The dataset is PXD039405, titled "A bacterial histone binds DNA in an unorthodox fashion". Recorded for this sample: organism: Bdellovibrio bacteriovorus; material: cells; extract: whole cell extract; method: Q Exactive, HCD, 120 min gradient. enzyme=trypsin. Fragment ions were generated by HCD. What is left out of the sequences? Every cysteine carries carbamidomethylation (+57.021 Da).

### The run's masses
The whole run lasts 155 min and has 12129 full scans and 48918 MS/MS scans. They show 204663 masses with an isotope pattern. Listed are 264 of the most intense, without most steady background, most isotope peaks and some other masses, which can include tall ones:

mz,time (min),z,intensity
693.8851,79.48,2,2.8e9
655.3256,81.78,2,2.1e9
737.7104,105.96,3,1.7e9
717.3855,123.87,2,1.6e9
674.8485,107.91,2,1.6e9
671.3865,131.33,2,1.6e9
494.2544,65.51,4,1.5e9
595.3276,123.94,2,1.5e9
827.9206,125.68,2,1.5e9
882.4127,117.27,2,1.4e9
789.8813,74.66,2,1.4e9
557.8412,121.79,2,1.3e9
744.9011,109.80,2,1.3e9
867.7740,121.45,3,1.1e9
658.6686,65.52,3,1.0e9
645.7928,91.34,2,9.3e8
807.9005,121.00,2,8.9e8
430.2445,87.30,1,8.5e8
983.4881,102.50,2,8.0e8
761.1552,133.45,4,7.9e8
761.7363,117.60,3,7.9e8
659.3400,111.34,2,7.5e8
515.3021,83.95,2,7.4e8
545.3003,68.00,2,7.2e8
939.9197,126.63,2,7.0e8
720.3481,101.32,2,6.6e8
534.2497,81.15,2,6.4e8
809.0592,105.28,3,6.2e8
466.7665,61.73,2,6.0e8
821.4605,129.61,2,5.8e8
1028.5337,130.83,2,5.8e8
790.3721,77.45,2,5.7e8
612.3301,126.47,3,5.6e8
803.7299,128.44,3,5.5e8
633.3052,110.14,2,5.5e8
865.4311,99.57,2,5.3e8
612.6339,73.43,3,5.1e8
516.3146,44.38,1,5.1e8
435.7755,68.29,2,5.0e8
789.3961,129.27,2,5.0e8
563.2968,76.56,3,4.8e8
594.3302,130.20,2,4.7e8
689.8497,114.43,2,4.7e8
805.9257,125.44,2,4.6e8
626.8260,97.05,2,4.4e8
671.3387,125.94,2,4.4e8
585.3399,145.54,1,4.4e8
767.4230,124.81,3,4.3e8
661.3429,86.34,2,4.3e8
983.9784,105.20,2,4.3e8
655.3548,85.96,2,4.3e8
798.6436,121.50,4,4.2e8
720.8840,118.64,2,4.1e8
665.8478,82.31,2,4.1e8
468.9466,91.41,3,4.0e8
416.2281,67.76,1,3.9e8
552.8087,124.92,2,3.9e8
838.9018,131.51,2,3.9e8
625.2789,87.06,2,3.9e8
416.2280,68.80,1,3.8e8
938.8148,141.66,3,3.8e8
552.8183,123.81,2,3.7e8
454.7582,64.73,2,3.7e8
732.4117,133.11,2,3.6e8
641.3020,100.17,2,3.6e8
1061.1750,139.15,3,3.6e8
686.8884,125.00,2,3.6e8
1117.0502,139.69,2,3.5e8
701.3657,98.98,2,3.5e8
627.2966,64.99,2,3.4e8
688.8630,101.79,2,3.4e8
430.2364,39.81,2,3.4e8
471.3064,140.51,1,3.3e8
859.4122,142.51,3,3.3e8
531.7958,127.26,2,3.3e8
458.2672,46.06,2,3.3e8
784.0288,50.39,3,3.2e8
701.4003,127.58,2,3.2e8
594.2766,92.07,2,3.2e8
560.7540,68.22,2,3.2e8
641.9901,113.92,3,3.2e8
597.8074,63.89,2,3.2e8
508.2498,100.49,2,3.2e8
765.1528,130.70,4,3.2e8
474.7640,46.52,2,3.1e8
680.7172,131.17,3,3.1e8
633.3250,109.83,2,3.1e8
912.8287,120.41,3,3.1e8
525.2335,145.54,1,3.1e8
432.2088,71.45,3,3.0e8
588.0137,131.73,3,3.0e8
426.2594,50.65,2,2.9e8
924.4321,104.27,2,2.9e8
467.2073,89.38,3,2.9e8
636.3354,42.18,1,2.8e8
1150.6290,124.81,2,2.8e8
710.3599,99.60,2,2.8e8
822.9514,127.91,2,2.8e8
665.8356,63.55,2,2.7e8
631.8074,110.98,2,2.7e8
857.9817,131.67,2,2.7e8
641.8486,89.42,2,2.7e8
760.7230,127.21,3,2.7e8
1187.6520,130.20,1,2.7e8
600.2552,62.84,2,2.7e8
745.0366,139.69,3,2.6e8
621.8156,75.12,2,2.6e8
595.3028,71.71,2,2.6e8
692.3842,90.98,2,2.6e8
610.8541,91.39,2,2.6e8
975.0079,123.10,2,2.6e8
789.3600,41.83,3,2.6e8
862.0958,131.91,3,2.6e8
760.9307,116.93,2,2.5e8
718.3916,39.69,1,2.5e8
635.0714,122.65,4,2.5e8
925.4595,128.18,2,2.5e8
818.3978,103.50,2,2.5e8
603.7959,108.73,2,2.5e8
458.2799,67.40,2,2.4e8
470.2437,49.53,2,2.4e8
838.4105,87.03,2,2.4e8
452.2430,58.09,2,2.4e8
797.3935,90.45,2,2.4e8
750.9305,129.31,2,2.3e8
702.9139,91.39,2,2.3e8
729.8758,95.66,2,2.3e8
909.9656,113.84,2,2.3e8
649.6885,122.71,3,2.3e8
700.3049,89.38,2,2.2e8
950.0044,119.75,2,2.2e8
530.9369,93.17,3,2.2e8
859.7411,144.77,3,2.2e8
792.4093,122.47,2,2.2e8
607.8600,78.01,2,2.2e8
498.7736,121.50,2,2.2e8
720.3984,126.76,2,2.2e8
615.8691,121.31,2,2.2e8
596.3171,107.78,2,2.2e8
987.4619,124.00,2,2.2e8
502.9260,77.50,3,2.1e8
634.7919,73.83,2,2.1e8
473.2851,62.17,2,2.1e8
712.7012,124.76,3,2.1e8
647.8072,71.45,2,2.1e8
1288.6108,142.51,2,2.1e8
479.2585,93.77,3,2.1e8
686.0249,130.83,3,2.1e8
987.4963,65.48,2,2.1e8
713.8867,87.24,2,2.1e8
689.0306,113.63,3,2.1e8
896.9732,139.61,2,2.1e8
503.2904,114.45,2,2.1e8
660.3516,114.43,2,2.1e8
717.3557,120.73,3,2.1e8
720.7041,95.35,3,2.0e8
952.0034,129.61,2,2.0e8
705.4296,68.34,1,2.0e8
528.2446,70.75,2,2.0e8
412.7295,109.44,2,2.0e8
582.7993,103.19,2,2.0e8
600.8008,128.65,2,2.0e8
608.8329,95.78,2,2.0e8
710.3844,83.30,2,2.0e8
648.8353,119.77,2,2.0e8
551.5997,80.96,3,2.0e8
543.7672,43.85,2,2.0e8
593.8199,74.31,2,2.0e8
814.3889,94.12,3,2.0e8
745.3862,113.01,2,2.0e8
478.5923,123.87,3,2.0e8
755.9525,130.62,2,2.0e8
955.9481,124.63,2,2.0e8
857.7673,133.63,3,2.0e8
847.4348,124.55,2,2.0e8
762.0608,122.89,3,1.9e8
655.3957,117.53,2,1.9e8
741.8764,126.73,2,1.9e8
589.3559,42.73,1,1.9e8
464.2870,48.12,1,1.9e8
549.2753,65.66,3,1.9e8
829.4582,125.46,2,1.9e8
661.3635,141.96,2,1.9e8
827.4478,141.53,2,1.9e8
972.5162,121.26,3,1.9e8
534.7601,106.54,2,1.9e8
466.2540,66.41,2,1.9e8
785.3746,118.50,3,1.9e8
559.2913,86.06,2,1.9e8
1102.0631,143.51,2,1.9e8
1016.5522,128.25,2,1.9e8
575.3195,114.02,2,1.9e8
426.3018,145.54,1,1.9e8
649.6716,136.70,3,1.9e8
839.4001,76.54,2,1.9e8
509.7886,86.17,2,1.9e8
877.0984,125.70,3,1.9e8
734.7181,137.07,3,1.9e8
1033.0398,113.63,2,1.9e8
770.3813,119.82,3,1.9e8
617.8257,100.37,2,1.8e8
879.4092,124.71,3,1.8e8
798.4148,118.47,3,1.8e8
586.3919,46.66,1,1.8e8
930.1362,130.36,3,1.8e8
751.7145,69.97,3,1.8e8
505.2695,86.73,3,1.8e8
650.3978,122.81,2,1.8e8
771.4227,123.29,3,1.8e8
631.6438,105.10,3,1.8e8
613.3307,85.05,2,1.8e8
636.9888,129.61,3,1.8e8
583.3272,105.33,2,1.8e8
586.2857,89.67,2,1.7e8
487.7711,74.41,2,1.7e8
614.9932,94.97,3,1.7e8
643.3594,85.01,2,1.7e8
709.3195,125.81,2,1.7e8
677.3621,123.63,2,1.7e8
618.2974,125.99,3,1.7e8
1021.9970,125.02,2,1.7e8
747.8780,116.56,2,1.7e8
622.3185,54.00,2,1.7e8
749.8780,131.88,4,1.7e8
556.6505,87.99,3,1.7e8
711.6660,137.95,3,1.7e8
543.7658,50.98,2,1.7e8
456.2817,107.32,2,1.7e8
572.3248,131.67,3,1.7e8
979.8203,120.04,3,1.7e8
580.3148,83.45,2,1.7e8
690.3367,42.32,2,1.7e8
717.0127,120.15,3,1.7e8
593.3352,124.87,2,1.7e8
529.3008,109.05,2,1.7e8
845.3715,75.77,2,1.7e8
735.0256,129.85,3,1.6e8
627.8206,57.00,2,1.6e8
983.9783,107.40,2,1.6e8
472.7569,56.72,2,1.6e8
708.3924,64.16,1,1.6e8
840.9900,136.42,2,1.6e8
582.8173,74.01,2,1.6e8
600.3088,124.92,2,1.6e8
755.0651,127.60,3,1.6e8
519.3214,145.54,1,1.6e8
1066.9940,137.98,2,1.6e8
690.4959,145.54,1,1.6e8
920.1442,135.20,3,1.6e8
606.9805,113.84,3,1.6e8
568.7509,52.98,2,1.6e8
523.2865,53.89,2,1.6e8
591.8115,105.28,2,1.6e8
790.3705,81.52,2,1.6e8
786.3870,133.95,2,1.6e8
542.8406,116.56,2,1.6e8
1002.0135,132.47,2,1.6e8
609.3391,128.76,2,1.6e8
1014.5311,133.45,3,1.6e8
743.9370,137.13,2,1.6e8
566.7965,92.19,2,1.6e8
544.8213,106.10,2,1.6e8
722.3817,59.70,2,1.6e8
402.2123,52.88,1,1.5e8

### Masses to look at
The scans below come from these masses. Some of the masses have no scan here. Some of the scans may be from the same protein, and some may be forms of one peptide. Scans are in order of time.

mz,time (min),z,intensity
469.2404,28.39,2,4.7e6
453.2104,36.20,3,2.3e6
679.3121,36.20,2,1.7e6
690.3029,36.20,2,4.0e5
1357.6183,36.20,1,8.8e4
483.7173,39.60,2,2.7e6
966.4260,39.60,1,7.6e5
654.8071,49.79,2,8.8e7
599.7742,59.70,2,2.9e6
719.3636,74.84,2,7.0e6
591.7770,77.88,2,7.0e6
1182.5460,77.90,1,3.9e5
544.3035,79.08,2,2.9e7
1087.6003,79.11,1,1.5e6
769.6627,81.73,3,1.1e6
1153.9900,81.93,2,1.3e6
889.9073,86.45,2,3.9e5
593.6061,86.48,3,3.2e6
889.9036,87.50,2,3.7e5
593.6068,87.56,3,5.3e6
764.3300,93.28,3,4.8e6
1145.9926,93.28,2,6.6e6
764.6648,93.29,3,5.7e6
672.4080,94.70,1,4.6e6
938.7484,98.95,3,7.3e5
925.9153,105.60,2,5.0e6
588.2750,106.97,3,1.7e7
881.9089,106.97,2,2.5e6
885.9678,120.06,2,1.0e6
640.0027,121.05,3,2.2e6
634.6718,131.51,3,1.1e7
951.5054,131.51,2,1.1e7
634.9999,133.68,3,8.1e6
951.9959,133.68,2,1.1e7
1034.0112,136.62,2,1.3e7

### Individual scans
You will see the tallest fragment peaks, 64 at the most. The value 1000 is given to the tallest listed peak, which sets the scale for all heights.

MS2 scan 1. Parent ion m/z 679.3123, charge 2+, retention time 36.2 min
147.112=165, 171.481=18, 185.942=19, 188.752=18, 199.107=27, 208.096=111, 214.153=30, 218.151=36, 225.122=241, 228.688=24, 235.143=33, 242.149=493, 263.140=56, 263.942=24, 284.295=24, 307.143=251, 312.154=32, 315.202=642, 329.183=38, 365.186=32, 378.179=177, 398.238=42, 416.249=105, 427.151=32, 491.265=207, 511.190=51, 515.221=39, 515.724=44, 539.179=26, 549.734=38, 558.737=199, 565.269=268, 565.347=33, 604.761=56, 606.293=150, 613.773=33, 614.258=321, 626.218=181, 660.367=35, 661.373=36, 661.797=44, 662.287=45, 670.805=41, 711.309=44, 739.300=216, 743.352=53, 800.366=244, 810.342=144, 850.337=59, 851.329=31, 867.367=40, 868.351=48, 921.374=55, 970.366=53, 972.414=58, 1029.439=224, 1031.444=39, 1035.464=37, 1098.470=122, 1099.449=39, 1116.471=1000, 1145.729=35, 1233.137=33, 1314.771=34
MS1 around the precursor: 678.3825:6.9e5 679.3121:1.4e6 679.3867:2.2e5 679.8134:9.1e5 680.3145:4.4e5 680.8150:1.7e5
Possible sequences:
#1 LQSGGDGHDIACK (99%)
From: Alkylphosphonate utilization operon protein (phnA, Q6MJW4)
Identified fragments: y1 at 147.112, a2 at 214.153, b2-NH3 at 225.122, b2 at 242.149, y2 at 307.143, b3-NH3 at 312.154, b3 at 329.183, y3 at 378.179, y4 at 491.265, y10²⁺ at 515.221, y10²⁺ 13C at 515.724, y11-H2O²⁺ at 549.734, y11²⁺ at 558.737, y5 at 606.293, y12-H2O²⁺ at 613.773, y12-NH3²⁺ at 614.258, parent-NH3²⁺ at 670.805, y6 at 743.352, y7 at 800.366, b9-NH3 at 850.337, b9 at 867.367, y9 at 972.414, y10 at 1029.439, y11-H2O at 1098.470, y11-NH3 at 1099.449, y11 at 1116.471

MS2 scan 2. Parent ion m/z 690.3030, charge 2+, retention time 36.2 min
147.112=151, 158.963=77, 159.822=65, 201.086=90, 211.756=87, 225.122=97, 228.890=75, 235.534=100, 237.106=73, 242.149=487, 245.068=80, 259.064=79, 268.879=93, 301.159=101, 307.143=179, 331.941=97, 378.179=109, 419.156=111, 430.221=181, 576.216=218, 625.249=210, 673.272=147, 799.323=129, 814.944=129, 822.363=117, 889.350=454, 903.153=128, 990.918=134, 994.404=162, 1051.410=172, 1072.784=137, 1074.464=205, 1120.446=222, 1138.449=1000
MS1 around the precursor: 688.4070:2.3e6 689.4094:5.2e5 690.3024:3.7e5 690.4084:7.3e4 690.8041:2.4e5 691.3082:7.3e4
Compared with scan 1, the neutral mass is about 21.98 Da heavier. Shared peaks include scan 1's b2, y1, y2 and y3. Moved by the same mass: scan 1's b9 to 889.350, y7 to 822.363, y9 to 994.404, y10 to 1051.410, y11 to 1138.449.
Possible sequences:
#1 LQSGGDGHDIACK with a sodium ion in place of a proton (+21.982 Da); the site is not settled (90%)
From: Alkylphosphonate utilization operon protein (phnA, Q6MJW4)
Identified fragments: y1 at 147.112, b2-NH3 at 225.122, b2 at 242.149, y2 at 307.143, y3 at 378.179, y12-NH3²⁺ at 625.249, y7 at 822.363, b9 at 889.350, y9 at 994.404, y10 at 1051.410, y11-H2O at 1120.446, y11 at 1138.449

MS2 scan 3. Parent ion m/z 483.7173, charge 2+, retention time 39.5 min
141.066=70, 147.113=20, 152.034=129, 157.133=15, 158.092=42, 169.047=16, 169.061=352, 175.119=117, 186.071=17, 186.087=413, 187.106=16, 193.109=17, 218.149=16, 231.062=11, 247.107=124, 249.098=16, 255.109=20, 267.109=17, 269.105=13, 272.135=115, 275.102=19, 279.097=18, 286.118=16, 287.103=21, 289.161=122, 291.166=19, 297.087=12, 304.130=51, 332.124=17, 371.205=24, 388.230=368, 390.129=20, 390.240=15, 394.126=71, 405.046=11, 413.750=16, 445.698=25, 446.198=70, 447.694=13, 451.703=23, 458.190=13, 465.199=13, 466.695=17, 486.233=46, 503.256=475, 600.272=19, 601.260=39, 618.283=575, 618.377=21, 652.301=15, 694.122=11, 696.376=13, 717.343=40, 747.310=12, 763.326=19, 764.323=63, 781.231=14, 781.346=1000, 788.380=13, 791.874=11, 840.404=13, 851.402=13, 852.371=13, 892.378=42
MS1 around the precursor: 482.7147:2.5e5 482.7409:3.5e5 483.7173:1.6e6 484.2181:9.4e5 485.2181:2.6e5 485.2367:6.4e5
Possible sequences:
#1 GQYDDVNR (99%)
From: Penicillin-binding protein activator LpoB (Bd0220, Q6MR79)
Identified fragments: a2 at 158.092, b2-NH3 at 169.061, y1 at 175.119, b2 at 186.087, internal DD at 231.062, y2-NH3 at 272.135, internal YD at 279.097, y2 at 289.161, b3-NH3 at 332.124, y3-NH3 at 371.205, y3 at 388.230, internal YDD at 394.126, y7-H2O²⁺ at 446.198, y4-NH3 at 486.233, y4 at 503.256, y5-H2O at 600.272, y5-NH3 at 601.260, y5 at 618.283, y6-NH3 at 764.323, y6 at 781.346, y7-NH3 at 892.378

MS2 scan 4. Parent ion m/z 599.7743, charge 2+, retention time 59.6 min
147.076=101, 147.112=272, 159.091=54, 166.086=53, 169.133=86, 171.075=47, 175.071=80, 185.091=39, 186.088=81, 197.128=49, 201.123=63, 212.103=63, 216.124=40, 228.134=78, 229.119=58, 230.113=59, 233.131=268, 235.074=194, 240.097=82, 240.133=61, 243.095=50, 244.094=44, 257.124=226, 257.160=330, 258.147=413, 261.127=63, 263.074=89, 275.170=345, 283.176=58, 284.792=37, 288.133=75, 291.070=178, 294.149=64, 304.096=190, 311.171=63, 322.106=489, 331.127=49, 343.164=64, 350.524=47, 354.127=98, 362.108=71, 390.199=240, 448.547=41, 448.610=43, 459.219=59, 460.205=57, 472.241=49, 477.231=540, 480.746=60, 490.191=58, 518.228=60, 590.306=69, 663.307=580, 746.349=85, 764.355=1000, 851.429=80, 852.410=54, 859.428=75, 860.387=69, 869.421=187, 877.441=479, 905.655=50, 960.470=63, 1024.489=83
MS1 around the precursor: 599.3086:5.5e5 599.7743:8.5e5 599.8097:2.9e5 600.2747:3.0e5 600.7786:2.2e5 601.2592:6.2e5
Possible sequences:
#1 SSM[Oxidation]ITWSDQK (99%)
From: Penicillin-binding protein activator LpoB (Bd0220, Q6MR79)
Identified fragments: a2 at 147.076, y1 at 147.112, imm. W at 159.091, b2 at 175.071, internal M[Oxidation]I-CO at 233.131, internal SM[Oxidation] at 235.074, internal DQ at 244.094, y2-H2O at 257.160, y2-NH3 at 258.147, internal M[Oxidation]I at 261.127, y2 at 275.170, internal TW at 288.133, b3-H2O at 304.096, b3 at 322.106, internal SDQ at 331.127, y3 at 390.199, y4-H2O at 459.219, y4-NH3 at 460.205, b5-CH4SO at 472.241, y4 at 477.231, internal TWSD at 490.191, b5-H2O at 518.228, y5 at 663.307, y6-H2O at 746.349, y6 at 764.355, y7-H2O at 859.428, y7 at 877.441, y8-CH4SO at 960.470, y8 at 1024.489

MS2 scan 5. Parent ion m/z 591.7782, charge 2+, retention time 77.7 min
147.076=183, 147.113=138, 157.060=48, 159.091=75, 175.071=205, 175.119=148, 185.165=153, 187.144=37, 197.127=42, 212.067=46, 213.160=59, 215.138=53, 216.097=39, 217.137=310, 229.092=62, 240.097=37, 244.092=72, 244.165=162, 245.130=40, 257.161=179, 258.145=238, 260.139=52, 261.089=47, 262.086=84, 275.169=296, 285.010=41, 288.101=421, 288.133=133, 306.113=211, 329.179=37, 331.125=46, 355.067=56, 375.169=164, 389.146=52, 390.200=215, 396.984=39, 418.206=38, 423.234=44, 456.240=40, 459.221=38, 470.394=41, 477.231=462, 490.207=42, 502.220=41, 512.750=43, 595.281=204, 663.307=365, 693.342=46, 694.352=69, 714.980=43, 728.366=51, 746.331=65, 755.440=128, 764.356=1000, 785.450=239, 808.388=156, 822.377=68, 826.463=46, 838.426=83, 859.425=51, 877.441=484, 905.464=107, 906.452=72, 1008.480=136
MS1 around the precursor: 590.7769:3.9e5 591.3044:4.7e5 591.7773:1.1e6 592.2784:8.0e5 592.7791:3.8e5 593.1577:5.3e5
Relative to scan 4, the neutral mass is about 15.99 Da lighter. Shared peaks include that scan's b2, y1, y2, y3, y4, y5, y6 and y7. Moved by the same mass: that scan's b3 to 306.113, y8 to 1008.480.
Possible sequences:
#1 SSMITWSDQK (99%)
From: Penicillin-binding protein activator LpoB (Bd0220, Q6MR79)
Identified fragments: a2 at 147.076, y1 at 147.113, b2-H2O at 157.060, imm. W at 159.091, b2 at 175.071, internal IT-CO at 187.144, internal IT-H2O at 197.127, internal IT at 215.138, internal DQ-CO at 216.097, internal MI-CO at 217.137, internal DQ at 244.092, internal MI at 245.130, y2-H2O at 257.161, y2-NH3 at 258.145, internal TW-CO at 260.139, y2 at 275.169, b3-H2O at 288.101, internal TW at 288.133, b3 at 306.113, internal SDQ at 331.125, internal TWS at 375.169, internal WSD at 389.146, y3 at 390.200, y4-H2O at 459.221, y4 at 477.231, y5 at 663.307, y6 at 764.356, y7-H2O at 859.425, y7 at 877.441, y8 at 1008.480

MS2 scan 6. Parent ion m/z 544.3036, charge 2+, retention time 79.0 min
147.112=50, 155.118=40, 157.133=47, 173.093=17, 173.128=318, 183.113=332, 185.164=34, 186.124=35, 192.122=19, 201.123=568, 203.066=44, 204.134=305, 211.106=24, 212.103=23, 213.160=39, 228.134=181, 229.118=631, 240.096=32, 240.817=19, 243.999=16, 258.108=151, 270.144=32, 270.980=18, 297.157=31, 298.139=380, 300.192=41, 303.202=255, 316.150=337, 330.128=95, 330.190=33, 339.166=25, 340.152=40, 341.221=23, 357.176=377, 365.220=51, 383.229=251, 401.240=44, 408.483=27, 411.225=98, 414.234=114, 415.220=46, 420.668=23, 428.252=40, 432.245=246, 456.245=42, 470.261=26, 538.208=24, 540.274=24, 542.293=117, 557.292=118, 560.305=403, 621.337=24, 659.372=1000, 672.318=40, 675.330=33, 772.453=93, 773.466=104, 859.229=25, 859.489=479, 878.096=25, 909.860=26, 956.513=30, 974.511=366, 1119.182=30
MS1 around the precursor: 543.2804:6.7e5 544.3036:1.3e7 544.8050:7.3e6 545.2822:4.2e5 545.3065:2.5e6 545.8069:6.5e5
Possible sequences:
#1 LDSIVQEVGK (99%)
From: Penicillin-binding protein activator LpoB (Bd0220, Q6MR79)
Identified fragments: y1 at 147.112, internal IV-CO at 185.164, y2-H2O at 186.124, a2 at 201.123, internal DS at 203.066, y2 at 204.134, b2-H2O at 211.106, internal IV at 213.160, internal VQ at 228.134, b2 at 229.118, internal QE-H2O at 240.096, internal QE at 258.108, b3-H2O at 298.139, internal SIV at 300.192, y3 at 303.202, b3 at 316.150, y6²⁺ at 330.190, internal VQE-H2O at 339.166, internal VQE at 357.176, b4-H2O at 411.225, y4-H2O at 414.234, y4-NH3 at 415.220, internal SIVQ at 428.252, y4 at 432.245, internal VQEV at 456.245, internal IVQE at 470.261, y5-H2O at 542.293, y5 at 560.305, y6 at 659.372, y7 at 772.453, y8 at 859.489, y9-H2O at 956.513, y9 at 974.511

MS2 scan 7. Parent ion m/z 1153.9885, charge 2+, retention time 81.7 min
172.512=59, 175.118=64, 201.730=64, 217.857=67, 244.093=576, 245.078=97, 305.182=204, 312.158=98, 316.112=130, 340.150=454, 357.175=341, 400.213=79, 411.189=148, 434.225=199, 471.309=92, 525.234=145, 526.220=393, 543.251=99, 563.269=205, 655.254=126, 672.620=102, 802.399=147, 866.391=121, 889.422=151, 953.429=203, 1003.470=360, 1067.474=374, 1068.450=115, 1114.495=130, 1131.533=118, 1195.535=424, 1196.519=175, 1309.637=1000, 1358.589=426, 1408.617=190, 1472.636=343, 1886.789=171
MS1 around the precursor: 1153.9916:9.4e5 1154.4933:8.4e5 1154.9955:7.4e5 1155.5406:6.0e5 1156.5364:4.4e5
Possible sequences:
#1 QDIADEYNYQNSGM[Oxidation]VEEGTK (99%)
From: Penicillin-binding protein activator LpoB (Bd0220, Q6MR79)
Identified fragments: b2 at 244.093, internal DE at 245.078, y3 at 305.182, internal ADE at 316.112, b3-NH3 at 340.150, b3 at 357.175, b4-NH3 at 411.189, y4 at 434.225, b5-H2O at 525.234, b5-NH3 at 526.220, b5 at 543.251, y5 at 563.269, b6-NH3 at 655.254, y8-CH4SO at 802.399, y8 at 866.391, y9-CH4SO at 889.422, y9 at 953.429, y10-CH4SO at 1003.470, y10 at 1067.474, y11-CH4SO at 1131.533, y11 at 1195.535, y12 at 1358.589, y13 at 1472.636

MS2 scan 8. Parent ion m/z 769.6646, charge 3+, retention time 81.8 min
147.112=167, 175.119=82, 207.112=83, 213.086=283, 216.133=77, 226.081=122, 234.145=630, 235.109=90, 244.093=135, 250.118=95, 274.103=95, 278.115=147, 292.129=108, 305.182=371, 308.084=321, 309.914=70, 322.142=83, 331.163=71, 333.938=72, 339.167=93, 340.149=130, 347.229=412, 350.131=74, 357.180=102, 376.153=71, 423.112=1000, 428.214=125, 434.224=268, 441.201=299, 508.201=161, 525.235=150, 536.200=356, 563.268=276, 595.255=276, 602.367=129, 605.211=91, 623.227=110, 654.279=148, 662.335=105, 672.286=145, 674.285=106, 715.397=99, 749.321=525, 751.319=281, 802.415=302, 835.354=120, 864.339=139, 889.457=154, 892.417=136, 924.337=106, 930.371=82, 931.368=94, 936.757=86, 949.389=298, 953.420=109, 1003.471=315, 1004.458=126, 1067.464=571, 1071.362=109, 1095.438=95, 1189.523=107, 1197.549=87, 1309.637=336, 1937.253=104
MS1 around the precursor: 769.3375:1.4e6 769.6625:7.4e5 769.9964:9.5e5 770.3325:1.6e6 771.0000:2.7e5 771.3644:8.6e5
The same neutral mass as scan 7, at another charge and at about the same time. Shared peaks include scan 7's b2, b3, y3, y4, y5, y9 and y10.
Possible sequences:
#1 QDIADEYNYQNSGM[Oxidation]VEEGTK (99%)
From: Penicillin-binding protein activator LpoB (Bd0220, Q6MR79)
Identified fragments: y1 at 147.112, b2-H2O at 226.081, b2 at 244.093, y3 at 305.182, b3-H2O at 339.167, b3-NH3 at 340.149, b3 at 357.180, internal M[Oxidation]VE at 376.153, b4 at 428.214, y4 at 434.224, b5-H2O at 525.235, y5 at 563.268, b6-H2O at 654.279, y6 at 662.335, b6 at 672.286, b7 at 835.354, b8 at 949.389, y9 at 953.420, y10-CH4SO at 1003.471, y10 at 1067.464

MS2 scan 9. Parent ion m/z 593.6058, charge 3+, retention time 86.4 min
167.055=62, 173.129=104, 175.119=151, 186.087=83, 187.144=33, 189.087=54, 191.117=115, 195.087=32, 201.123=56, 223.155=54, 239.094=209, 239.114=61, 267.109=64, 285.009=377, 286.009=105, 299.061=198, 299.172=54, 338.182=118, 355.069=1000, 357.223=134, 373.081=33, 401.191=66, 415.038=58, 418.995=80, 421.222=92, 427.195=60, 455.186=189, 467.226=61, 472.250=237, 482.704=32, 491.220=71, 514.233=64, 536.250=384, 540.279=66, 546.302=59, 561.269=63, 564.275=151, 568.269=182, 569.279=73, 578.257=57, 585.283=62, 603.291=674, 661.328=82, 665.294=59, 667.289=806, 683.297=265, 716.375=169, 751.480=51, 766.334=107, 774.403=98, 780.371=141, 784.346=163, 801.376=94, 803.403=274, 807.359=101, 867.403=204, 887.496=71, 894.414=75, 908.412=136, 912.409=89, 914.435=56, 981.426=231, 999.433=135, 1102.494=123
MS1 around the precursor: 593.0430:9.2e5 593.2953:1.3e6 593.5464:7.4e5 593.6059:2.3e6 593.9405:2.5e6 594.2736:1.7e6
Possible sequences:
#1 TSEHIDTQSIMDM[Oxidation]VR (99%)
From: Penicillin-binding protein activator LpoB (Bd0220, Q6MR79)
Identified fragments: y1 at 175.119, b2 at 189.087, y3-CH4SO at 357.223, y3 at 421.222, a4 at 427.195, b4 at 455.186, y4-CH4SO at 472.250, b9-H2O²⁺ at 491.220, y4 at 536.250, a5 at 540.279, b5 at 568.269, y5-CH4SO at 603.291, b6-H2O at 665.294, y5 at 667.289, b6 at 683.297, y6-CH4SO at 716.375, b7-H2O at 766.334, y6 at 780.371, b7 at 784.346, y7-CH4SO at 803.403, y7 at 867.403, b8 at 912.409, b9-H2O at 981.426, b9 at 999.433
Looks chimeric with: FAQTHIDEVIIGHTNEPEYR (4+, m/z 593.04): y2 at 338.182, y3 at 467.226, y4 at 564.275, y6 at 807.359, y7 at 908.412, y9 at 1102.494

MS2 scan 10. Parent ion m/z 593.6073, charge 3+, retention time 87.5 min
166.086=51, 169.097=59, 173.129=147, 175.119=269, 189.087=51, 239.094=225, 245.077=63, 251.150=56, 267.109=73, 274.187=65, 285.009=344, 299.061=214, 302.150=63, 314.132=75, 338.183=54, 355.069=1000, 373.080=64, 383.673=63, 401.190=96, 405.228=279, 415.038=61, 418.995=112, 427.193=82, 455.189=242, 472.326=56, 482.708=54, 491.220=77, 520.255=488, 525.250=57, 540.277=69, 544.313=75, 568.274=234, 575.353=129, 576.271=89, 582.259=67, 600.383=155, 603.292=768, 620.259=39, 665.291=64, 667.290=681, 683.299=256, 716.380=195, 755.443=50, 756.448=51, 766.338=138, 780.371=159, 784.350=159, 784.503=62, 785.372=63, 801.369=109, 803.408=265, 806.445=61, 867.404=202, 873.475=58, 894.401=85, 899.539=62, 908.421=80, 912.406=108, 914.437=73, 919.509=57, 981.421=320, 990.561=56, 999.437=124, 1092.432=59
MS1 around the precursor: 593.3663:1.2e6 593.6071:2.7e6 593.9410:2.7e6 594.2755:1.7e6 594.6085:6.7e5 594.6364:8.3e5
Same precursor as scan 9. A modification may sit on another residue here, which would move the fragments between the two sites. Recurring here: scan 9's b6, b7, b8, b9, y1, y5, y6 and y7.
Possible sequences:
#1 TSEHIDTQSIM[Oxidation]DMVR (99%)
From: Penicillin-binding protein activator LpoB (Bd0220, Q6MR79)
Identified fragments: y1 at 175.119, b2 at 189.087, internal HI at 251.150, internal EH at 267.109, y2 at 274.187, b7-H2O²⁺ at 383.673, y3 at 405.228, a4 at 427.193, b4 at 455.189, b9-H2O²⁺ at 491.220, y4 at 520.255, a5 at 540.277, b5 at 568.274, y5-CH4SO at 603.292, b6-H2O at 665.291, y5 at 667.290, b6 at 683.299, y6-CH4SO at 716.380, b7-H2O at 766.338, y6 at 780.371, b7 at 784.350, y7-CH4SO at 803.408, y7 at 867.404, b8-H2O at 894.401, b8 at 912.406, b9-H2O at 981.421, b9 at 999.437

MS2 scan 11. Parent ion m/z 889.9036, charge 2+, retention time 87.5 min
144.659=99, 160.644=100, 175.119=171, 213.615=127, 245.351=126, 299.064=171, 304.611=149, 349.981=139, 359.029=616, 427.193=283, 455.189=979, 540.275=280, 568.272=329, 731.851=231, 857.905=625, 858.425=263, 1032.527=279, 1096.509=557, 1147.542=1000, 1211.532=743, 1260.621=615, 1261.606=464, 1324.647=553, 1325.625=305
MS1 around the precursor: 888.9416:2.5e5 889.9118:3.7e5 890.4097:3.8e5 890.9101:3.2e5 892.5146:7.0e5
Possible sequences:
#1 TSEHIDTQSIM[Oxidation]DMVR (45%)
#2 TSEHIDTQSIMDM[Oxidation]VR (45%)
Localization is not certain.
From: Penicillin-binding protein activator LpoB (Bd0220, Q6MR79)
Identified fragments (first sequence): y1 at 175.119, a4 at 427.193, b4 at 455.189, a5 at 540.275, b5 at 568.272, parent-CH4SO²⁺ at 857.905, y9 at 1096.509, y10-CH4SO at 1147.542, y10 at 1211.532, y11-CH4SO at 1260.621

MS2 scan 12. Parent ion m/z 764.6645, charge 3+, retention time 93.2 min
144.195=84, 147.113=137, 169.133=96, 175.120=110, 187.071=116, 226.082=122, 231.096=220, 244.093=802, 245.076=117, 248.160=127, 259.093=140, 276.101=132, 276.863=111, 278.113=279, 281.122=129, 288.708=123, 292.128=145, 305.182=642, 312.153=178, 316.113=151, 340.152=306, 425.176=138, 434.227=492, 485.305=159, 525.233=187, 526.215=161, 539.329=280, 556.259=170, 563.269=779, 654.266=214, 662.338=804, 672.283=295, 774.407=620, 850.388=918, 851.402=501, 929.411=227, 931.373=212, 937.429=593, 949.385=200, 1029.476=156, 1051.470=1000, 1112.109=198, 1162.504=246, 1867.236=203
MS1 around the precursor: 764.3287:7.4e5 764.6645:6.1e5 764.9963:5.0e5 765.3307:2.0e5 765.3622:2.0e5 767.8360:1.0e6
Possible sequences:
#1 QDIADEYNYQNSGMVEEGTK isolated at M+1 (99%)
From: Penicillin-binding protein activator LpoB (Bd0220, Q6MR79)
Identified fragments: y1 at 147.113, internal AD at 187.071, b2-H2O at 226.082, internal EE-CO at 231.096, b2 at 244.093, internal DE at 245.076, y2 at 248.160, internal EE at 259.093, internal SGM at 276.101, internal YN at 278.113, internal YQ at 292.128, y3 at 305.182, internal ADE at 316.113, b3-NH3 at 340.152, y4 at 434.227, b5-H2O at 525.233, b5-NH3 at 526.215, y5 at 563.269, b6-H2O at 654.266, y6 at 662.338, b6 at 672.283, b8-H2O at 931.373, y9 at 937.429, b8 at 949.385, y10 at 1051.470, y11-NH3 at 1162.504

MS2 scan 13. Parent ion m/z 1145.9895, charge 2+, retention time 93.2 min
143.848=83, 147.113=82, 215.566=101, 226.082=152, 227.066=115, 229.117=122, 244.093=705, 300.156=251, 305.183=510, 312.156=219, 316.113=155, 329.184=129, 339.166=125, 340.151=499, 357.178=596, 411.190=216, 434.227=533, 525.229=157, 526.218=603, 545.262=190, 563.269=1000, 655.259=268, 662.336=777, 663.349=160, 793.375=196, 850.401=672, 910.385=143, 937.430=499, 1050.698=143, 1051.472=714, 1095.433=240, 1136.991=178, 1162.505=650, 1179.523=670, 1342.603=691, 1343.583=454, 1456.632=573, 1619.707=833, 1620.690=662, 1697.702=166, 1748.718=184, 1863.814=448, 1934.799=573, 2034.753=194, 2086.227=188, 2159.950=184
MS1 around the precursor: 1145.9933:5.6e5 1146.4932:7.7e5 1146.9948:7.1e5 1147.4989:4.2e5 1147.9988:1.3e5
Relative to scan 7, the neutral mass is about 16.00 Da lighter. The peaks in common include scan 7's b2, b3, y3, y4 and y5. Shifted by that mass: scan 7's y8 to 850.401, y9 to 937.430, y10 to 1051.472, y11 to 1179.523, y12 to 1342.603.
Possible sequences:
#1 QDIADEYNYQNSGMVEEGTK (99%)
From: Penicillin-binding protein activator LpoB (Bd0220, Q6MR79)
Identified fragments: y1 at 147.113, b2-H2O at 226.082, b2-NH3 at 227.066, internal DI at 229.117, b2 at 244.093, internal DIA at 300.156, y3 at 305.183, internal ADE at 316.113, a3 at 329.184, b3-H2O at 339.166, b3-NH3 at 340.151, b3 at 357.178, b4-NH3 at 411.190, y4 at 434.227, b5-H2O at 525.229, b5-NH3 at 526.218, y5-H2O at 545.262, y5 at 563.269, b6-NH3 at 655.259, y6 at 662.336, y7 at 793.375, y8 at 850.401, y9 at 937.430, y10 at 1051.472, b9-NH3 at 1095.433, parent-H2O²⁺ at 1136.991, y11-NH3 at 1162.505, y11 at 1179.523, y12 at 1342.603, y13 at 1456.632, y14 at 1619.707, y17 at 1934.799

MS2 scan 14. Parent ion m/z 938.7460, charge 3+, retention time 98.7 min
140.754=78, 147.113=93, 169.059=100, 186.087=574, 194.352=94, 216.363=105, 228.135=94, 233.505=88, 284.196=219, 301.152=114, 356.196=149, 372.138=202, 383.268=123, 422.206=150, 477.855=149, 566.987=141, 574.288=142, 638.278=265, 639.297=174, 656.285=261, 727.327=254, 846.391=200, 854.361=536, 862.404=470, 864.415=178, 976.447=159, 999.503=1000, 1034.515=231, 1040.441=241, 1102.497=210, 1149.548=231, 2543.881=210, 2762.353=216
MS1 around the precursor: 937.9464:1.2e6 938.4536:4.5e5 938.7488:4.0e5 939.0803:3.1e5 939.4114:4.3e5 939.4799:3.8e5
Possible sequences:
#1 GQYDDVNRENLLNDQWSETDM[Oxidation]QK (90%)
From: Penicillin-binding protein activator LpoB (Bd0220, Q6MR79)
Identified fragments: y1 at 147.113, b2-NH3 at 169.059, b2 at 186.087, y3 at 422.206, y5 at 638.278, y7 at 854.361, y8 at 1040.441

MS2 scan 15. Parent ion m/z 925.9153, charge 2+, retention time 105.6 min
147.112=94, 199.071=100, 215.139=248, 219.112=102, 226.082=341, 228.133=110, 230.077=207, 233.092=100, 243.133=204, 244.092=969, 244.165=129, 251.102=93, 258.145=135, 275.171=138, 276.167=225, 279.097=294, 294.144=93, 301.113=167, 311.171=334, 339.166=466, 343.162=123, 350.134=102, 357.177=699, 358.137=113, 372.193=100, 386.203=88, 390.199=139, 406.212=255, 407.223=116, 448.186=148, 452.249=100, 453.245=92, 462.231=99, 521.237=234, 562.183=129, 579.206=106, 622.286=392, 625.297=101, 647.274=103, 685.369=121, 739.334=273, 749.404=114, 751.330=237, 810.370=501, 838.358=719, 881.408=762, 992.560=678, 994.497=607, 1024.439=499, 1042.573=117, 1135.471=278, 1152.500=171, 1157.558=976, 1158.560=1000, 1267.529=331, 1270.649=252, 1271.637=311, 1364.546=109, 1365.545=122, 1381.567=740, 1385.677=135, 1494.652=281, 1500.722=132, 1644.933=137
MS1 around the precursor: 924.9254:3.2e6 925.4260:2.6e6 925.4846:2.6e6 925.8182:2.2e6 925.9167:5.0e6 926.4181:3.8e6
Possible sequences:
#1 ENLLNDQWSETDMQK (99%)
From: Penicillin-binding protein activator LpoB (Bd0220, Q6MR79)
Identified fragments: y1 at 147.112, b2-H2O at 226.082, internal NL at 228.133, internal ND at 230.077, b2 at 244.092, y2-NH3 at 258.145, y2 at 275.171, b3-H2O at 339.166, internal LND at 343.162, b3 at 357.177, internal NDQ at 358.137, y3 at 406.212, b4-H2O at 452.249, y4 at 521.237, y5 at 622.286, y6 at 751.330, b7-NH3 at 810.370, y7 at 838.358, y8 at 1024.439, y9-NH3 at 1135.471, y9 at 1152.500, y10 at 1267.529, y11-NH3 at 1364.546, y11-NH3 13C at 1365.545, y11 at 1381.567, y12 at 1494.652

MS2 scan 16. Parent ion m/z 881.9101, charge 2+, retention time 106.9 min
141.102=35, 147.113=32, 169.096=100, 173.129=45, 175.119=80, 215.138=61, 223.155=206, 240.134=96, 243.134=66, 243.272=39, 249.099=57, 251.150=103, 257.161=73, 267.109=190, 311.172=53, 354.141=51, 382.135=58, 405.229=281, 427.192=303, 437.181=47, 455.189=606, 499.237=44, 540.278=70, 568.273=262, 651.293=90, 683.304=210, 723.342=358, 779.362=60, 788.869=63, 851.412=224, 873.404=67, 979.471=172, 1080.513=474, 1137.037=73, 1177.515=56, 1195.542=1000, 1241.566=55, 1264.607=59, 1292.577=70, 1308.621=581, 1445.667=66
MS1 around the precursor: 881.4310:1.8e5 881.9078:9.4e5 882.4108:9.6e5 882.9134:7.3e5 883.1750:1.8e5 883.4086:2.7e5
Relative to scan 9, the neutral mass is about 15.99 Da lighter. The peaks in common include scan 9's b4, b5, b6 and y1. Shifted by that mass: scan 9's y3 to 405.229, y5 to 651.293, y7 to 851.412.
Possible sequences:
#1 TSEHIDTQSIMDMVR (99%)
From: Penicillin-binding protein activator LpoB (Bd0220, Q6MR79)
Identified fragments: y1 at 175.119, internal HI-CO at 223.155, internal EH-H2O at 249.099, internal HI at 251.150, y2-NH3 at 257.161, internal EH at 267.109, internal SEH at 354.141, y3 at 405.229, a4 at 427.192, b4-H2O at 437.181, b4 at 455.189, a5 at 540.278, b5 at 568.273, y5 at 651.293, b6 at 683.304, y12²⁺ at 723.342, y13-NH3²⁺ at 779.362, y7 at 851.412, parent-NH3²⁺ at 873.404, y8 at 979.471, y9 at 1080.513, y10-H2O at 1177.515, y10 at 1195.542, y11 at 1308.621, y12 at 1445.667

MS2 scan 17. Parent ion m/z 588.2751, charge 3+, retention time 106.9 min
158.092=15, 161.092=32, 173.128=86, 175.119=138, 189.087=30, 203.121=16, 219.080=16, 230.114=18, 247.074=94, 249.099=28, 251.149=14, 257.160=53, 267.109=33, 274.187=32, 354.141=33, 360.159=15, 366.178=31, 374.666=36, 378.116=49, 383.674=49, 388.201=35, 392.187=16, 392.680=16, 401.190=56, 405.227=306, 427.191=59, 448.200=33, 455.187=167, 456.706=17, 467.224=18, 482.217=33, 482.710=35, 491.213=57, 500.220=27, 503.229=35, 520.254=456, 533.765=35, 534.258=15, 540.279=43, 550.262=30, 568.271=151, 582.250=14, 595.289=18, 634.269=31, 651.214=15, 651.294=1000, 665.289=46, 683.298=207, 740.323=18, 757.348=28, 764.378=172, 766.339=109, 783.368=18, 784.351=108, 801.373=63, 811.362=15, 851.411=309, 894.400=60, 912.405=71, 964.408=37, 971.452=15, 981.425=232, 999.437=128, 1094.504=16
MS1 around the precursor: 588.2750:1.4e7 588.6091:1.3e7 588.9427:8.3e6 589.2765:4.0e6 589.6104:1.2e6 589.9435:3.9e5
Same neutral mass as scan 16, at another charge and at about the same time. The peaks in common include scan 16's b4, b5, b6, y1, y3, y5 and y7.
Possible sequences:
#1 TSEHIDTQSIMDMVR (99%)
From: Penicillin-binding protein activator LpoB (Bd0220, Q6MR79)
Identified fragments: y1-NH3 at 158.092, a2 at 161.092, y1 at 175.119, b2 at 189.087, internal MD-CO at 219.080, internal TQ at 230.114, internal MD at 247.074, internal EH-H2O at 249.099, internal HI at 251.149, y2-NH3 at 257.160, internal EH at 267.109, y2 at 274.187, internal SEH at 354.141, internal IMD at 360.159, internal HID at 366.178, internal MDM at 378.116, b7-H2O²⁺ at 383.674, y3-NH3 at 388.201, b7²⁺ at 392.680, y3 at 405.227, a4 at 427.191, b4 at 455.187, b8²⁺ at 456.706, internal SEHI at 467.224, b9-H2O²⁺ at 491.213, b9²⁺ at 500.220, y4-NH3 at 503.229, y4 at 520.254, a5 at 540.279, b5-H2O at 550.262, b5 at 568.271, y5-NH3 at 634.269, y5 at 651.294, b6-H2O at 665.289, b6 at 683.298, y6 at 764.378, b7-H2O at 766.339, b7 at 784.351, y7 at 851.411, b8-H2O at 894.400, b8 at 912.405, b9-H2O at 981.425, b9 at 999.437, b10-H2O at 1094.504

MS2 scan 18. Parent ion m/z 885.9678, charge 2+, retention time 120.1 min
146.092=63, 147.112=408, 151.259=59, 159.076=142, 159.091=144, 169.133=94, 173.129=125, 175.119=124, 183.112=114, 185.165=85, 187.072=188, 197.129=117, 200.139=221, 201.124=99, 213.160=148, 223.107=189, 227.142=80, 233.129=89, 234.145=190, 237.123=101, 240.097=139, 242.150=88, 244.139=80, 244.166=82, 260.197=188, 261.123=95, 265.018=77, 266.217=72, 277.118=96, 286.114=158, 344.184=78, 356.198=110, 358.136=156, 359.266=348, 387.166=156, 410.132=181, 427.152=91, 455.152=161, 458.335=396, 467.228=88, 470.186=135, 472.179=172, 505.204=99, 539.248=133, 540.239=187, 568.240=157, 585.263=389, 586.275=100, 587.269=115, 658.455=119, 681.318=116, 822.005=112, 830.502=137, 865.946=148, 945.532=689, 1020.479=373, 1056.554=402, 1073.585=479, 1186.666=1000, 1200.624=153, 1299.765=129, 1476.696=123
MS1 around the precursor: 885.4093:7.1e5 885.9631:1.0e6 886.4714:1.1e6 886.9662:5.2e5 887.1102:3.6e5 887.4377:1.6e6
Possible sequences:
#1 DANGNILQDGDTVVVIK (99%)
From: Alkylphosphonate utilization operon protein (phnA, Q6MJW4)
Identified fragments: y1 at 147.112, a2 at 159.076, internal TV-CO at 173.129, internal TV-H2O at 183.112, internal VI-CO at 185.165, b2 at 187.072, internal TV at 201.124, internal VI at 213.160, internal LQ at 242.150, y2 at 260.197, internal NGN at 286.114, b4 at 358.136, y3 at 359.266, b5-NH3 at 455.152, y4 at 458.335, b5 at 472.179, b6-NH3 at 568.240, b6 at 585.263, y6 at 658.455, b7-NH3 at 681.318, y8 at 830.502, y9 at 945.532, y10-NH3 at 1056.554, y10 at 1073.585, y11 at 1186.666, y12 at 1299.765

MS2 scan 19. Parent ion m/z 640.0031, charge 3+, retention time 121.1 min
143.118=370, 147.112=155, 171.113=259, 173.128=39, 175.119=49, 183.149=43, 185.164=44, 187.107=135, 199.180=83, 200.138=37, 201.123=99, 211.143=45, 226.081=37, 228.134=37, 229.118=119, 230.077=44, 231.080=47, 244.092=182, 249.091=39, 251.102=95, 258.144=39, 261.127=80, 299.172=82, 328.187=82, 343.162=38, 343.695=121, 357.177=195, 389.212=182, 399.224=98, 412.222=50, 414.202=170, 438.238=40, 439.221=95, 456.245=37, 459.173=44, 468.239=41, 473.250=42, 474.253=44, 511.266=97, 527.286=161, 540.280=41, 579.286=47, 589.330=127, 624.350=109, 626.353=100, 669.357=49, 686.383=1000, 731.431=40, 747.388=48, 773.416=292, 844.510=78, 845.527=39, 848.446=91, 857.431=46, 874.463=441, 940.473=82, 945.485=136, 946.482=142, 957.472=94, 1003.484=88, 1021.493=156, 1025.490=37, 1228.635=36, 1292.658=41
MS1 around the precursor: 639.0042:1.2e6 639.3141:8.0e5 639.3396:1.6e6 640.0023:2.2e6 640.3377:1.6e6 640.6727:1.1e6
Possible sequences:
#1 AVQDLVASLM[Oxidation]TSPSINGAK (99%)
From: Penicillin-binding protein activator LpoB (Bd0220, Q6MR79)
Identified fragments: a2 at 143.118, y1 at 147.112, b2 at 171.113, y2-H2O at 200.138, y2-NH3 at 201.123, internal VQ at 228.134, internal DL at 229.118, internal M[Oxidation]T-H2O at 231.080, internal QD at 244.092, internal M[Oxidation]T at 249.091, y3-NH3 at 258.144, internal LM[Oxidation] at 261.127, b3 at 299.172, internal DLV at 328.187, internal VQD at 343.162, y7²⁺ at 343.695, internal QDL at 357.177, y4 at 389.212, internal DLVA at 399.224, internal PSIN at 412.222, b4 at 414.202, internal VQDL at 456.245, b5 at 527.286, internal PSINGA at 540.280, y6 at 589.330, b6 at 626.353, y7-NH3 at 669.357, y7 at 686.383, y8 at 773.416, y9-NH3 at 857.431, y9 at 874.463, y10-H2O at 1003.484, y10 at 1021.493, y13 at 1292.658

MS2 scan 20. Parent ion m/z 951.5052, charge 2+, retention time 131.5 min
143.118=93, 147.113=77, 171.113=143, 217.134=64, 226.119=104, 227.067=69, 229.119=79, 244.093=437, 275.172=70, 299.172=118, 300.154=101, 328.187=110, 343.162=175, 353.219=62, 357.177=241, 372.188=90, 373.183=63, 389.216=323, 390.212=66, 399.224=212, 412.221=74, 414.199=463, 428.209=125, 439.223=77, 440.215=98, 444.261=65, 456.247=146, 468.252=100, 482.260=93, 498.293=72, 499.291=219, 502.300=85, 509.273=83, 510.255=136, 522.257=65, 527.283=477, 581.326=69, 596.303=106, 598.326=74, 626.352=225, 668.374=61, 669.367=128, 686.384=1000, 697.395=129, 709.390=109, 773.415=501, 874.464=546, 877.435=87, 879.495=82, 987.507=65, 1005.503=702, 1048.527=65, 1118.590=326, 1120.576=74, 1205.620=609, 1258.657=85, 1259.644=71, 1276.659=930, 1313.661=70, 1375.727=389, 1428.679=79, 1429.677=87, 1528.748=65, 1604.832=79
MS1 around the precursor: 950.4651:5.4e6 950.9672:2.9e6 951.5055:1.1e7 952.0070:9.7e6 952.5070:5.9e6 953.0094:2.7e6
Relative to scan 19, this peptide measures about 15.99 Da lighter. The peaks in common include scan 19's b4, b5, b6, y1, y4, y7, y8 and y9. Shifted by that mass: that scan's y10 to 1005.503, y13 to 1276.659.
Possible sequences:
#1 AVQDLVASLMTSPSINGAK (99%)
From: Penicillin-binding protein activator LpoB (Bd0220, Q6MR79)
Identified fragments: a2 at 143.118, y1 at 147.113, b2 at 171.113, internal DL at 229.119, internal QD at 244.093, y3 at 275.172, b3 at 299.172, internal DLV at 328.187, internal VQD at 343.162, internal QDL at 357.177, y4-NH3 at 372.188, y4 at 389.216, internal DLVA at 399.224, internal PSIN at 412.221, b4 at 414.199, internal VQDL at 456.247, a5 at 499.291, y5 at 502.300, b5-H2O at 509.273, b5-NH3 at 510.255, b5 at 527.283, b6 at 626.352, y7-H2O at 668.374, y7 at 686.384, b7 at 697.395, y8 at 773.415, y9 at 874.464, b9-H2O at 879.495, y10 at 1005.503, y11 at 1118.590, y12 at 1205.620, y13-H2O at 1258.657, y13 at 1276.659, y14 at 1375.727

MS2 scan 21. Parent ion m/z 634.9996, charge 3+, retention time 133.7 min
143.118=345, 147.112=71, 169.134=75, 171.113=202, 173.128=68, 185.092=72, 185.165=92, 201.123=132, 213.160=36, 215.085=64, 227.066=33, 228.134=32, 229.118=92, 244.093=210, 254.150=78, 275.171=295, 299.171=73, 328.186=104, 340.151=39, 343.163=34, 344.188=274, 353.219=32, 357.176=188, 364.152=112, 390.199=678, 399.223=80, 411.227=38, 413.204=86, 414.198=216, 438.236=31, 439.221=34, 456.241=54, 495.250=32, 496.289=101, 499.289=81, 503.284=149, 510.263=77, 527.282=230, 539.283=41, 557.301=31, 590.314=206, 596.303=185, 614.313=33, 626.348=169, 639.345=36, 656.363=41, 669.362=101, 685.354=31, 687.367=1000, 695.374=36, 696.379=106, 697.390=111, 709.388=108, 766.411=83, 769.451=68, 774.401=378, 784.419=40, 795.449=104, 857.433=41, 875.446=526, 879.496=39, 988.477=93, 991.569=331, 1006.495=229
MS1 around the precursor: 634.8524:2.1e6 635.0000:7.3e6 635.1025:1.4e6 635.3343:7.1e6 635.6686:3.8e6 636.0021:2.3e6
Compared with scan 20, this peptide measures about 0.98 Da heavier. The peaks in common include that scan's b2, b3, b4, b5, b6, b7, y1 and y3. Shifted by that mass: that scan's y4 to 390.199, y5 to 503.284, y7 to 687.367, y8 to 774.401, y9 to 875.446.
Possible sequences:
#1 AVQDLVASLMTSPSIN[Deamidated]GAK (99%)
From: Penicillin-binding protein activator LpoB (Bd0220, Q6MR79)
Identified fragments: a2 at 143.118, y1 at 147.112, b2 at 171.113, internal SP at 185.092, internal LV-CO at 185.165, y2-NH3 at 201.123, internal LV at 213.160, internal VQ at 228.134, internal DL at 229.118, internal QD at 244.093, y3 at 275.171, b3 at 299.171, internal DLV at 328.186, internal VQD at 343.163, y7²⁺ at 344.188, internal QDL at 357.176, y4 at 390.199, internal DLVA at 399.223, internal PSIN[Deamidated] at 413.204, b4 at 414.198, internal VQDL at 456.241, a5 at 499.289, y5 at 503.284, b5 at 527.282, y6 at 590.314, b6 at 626.348, y7-H2O at 669.362, y7 at 687.367, b7 at 697.390, b8-H2O at 766.411, y8 at 774.401, b8 at 784.419, y9-H2O at 857.433, y9 at 875.446, b9-H2O at 879.496, y10-H2O at 988.477, y10 at 1006.495

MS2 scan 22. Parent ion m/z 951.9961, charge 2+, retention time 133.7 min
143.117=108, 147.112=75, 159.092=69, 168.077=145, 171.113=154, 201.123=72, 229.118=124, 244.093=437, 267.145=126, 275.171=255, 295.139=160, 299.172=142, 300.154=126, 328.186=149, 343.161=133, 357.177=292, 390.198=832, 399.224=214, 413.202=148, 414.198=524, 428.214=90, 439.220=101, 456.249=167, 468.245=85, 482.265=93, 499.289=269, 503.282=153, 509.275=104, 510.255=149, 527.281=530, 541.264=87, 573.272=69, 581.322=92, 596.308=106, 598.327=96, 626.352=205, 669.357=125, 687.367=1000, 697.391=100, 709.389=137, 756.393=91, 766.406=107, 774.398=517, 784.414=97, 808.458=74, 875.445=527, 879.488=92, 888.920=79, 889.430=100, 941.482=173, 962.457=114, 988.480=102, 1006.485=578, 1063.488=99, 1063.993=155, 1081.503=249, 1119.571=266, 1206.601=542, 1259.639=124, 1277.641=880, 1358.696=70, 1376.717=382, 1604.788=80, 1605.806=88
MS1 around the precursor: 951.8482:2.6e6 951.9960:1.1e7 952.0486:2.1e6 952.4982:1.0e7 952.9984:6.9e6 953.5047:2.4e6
The same neutral mass as scan 21, in a different charge state and at about the same time. Shared peaks include scan 21's y1, y3, y4, y5, y7, y8, y9 and y10.
Possible sequences:
#1 AVQDLVASLMTSPSIN[Deamidated]GAK (99%)
From: Penicillin-binding protein activator LpoB (Bd0220, Q6MR79)
Identified fragments: a2 at 143.117, y1 at 147.112, b2 at 171.113, y2-NH3 at 201.123, internal DL at 229.118, internal QD at 244.093, y3 at 275.171, b3 at 299.172, internal DLV at 328.186, internal VQD at 343.161, internal QDL at 357.177, y4 at 390.198, internal DLVA at 399.224, internal PSIN[Deamidated] at 413.202, b4 at 414.198, a5 at 499.289, y5 at 503.282, b5-H2O at 509.275, b5-NH3 at 510.255, b5 at 527.281, internal PSIN[Deamidated]GA at 541.264, b6 at 626.352, y7-H2O at 669.357, y7 at 687.367, b7 at 697.391, y8-H2O at 756.393, b8-H2O at 766.406, y8 at 774.398, b8 at 784.414, y9 at 875.445, b9-H2O at 879.488, y10-H2O at 988.480, y10 at 1006.485, y11 at 1119.571, y12 at 1206.601, y13-H2O at 1259.639, y13 at 1277.641, y14-H2O at 1358.696, y14 at 1376.717

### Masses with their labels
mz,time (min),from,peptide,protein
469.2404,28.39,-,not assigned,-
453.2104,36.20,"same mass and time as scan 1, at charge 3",LQSGGDGHDIACK,phnA
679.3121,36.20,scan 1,LQSGGDGHDIACK,phnA
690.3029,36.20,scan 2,LQSGGDGHDIACK with a sodium ion in place of a proton (+21.982 Da); the site is not settled,phnA
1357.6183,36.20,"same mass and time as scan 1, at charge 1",LQSGGDGHDIACK,phnA
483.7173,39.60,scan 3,GQYDDVNR,Penicillin-binding protein activator LpoB (Q6MR79)
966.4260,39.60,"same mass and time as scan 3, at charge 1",GQYDDVNR,Penicillin-binding protein activator LpoB (Q6MR79)
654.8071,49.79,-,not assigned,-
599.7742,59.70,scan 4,SSM[Oxidation]ITWSDQK,Penicillin-binding protein activator LpoB (Q6MR79)
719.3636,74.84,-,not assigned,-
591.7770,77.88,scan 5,SSMITWSDQK,Penicillin-binding protein activator LpoB (Q6MR79)
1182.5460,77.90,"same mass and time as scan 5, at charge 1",SSMITWSDQK,Penicillin-binding protein activator LpoB (Q6MR79)
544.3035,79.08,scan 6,LDSIVQEVGK,Penicillin-binding protein activator LpoB (Q6MR79)
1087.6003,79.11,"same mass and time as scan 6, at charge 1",LDSIVQEVGK,Penicillin-binding protein activator LpoB (Q6MR79)
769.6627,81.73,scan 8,QDIADEYNYQNSGM[Oxidation]VEEGTK,Penicillin-binding protein activator LpoB (Q6MR79)
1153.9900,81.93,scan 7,QDIADEYNYQNSGM[Oxidation]VEEGTK,Penicillin-binding protein activator LpoB (Q6MR79)
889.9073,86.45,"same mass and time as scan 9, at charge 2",TSEHIDTQSIMDM[Oxidation]VR,Penicillin-binding protein activator LpoB (Q6MR79)
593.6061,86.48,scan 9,TSEHIDTQSIMDM[Oxidation]VR,Penicillin-binding protein activator LpoB (Q6MR79)
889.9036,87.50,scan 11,TSEHIDTQSIM[Oxidation]DMVR (site uncertain),Penicillin-binding protein activator LpoB (Q6MR79)
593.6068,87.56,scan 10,TSEHIDTQSIM[Oxidation]DMVR,Penicillin-binding protein activator LpoB (Q6MR79)
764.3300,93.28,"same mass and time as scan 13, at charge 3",QDIADEYNYQNSGMVEEGTK,Penicillin-binding protein activator LpoB (Q6MR79)
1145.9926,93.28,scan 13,QDIADEYNYQNSGMVEEGTK,Penicillin-binding protein activator LpoB (Q6MR79)
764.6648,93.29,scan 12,QDIADEYNYQNSGMVEEGTK isolated at M+1,Penicillin-binding protein activator LpoB (Q6MR79)
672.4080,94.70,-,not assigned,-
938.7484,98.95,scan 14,GQYDDVNRENLLNDQWSETDM[Oxidation]QK,Penicillin-binding protein activator LpoB (Q6MR79)
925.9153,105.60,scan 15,ENLLNDQWSETDMQK,Penicillin-binding protein activator LpoB (Q6MR79)
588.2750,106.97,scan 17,TSEHIDTQSIMDMVR,Penicillin-binding protein activator LpoB (Q6MR79)
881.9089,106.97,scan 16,TSEHIDTQSIMDMVR,Penicillin-binding protein activator LpoB (Q6MR79)
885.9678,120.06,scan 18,DANGNILQDGDTVVVIK,phnA
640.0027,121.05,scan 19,AVQDLVASLM[Oxidation]TSPSINGAK,Penicillin-binding protein activator LpoB (Q6MR79)
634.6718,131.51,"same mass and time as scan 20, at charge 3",AVQDLVASLMTSPSINGAK,Penicillin-binding protein activator LpoB (Q6MR79)
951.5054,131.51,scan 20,AVQDLVASLMTSPSINGAK,Penicillin-binding protein activator LpoB (Q6MR79)
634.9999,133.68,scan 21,AVQDLVASLMTSPSIN[Deamidated]GAK,Penicillin-binding protein activator LpoB (Q6MR79)
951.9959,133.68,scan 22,AVQDLVASLMTSPSIN[Deamidated]GAK,Penicillin-binding protein activator LpoB (Q6MR79)
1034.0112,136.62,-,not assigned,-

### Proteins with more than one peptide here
- Scans 1, 2 and 18: 2 peptides of Alkylphosphonate utilization operon protein (phnA, Q6MJW4). These scans cover residues 51-67 and 89-101 of its 118 residues.
- Scans 3, 4, 5, 6, 7, 8, 9, 10, 11, 12, 13, 14, 15, 16, 17, 19, 20, 21 and 22: 8 peptides of Penicillin-binding protein activator LpoB (Bd0220, Q6MR79). These scans cover residues 50-91, 105-119, 137-156, 173-182 and 199-208 of its 221 residues.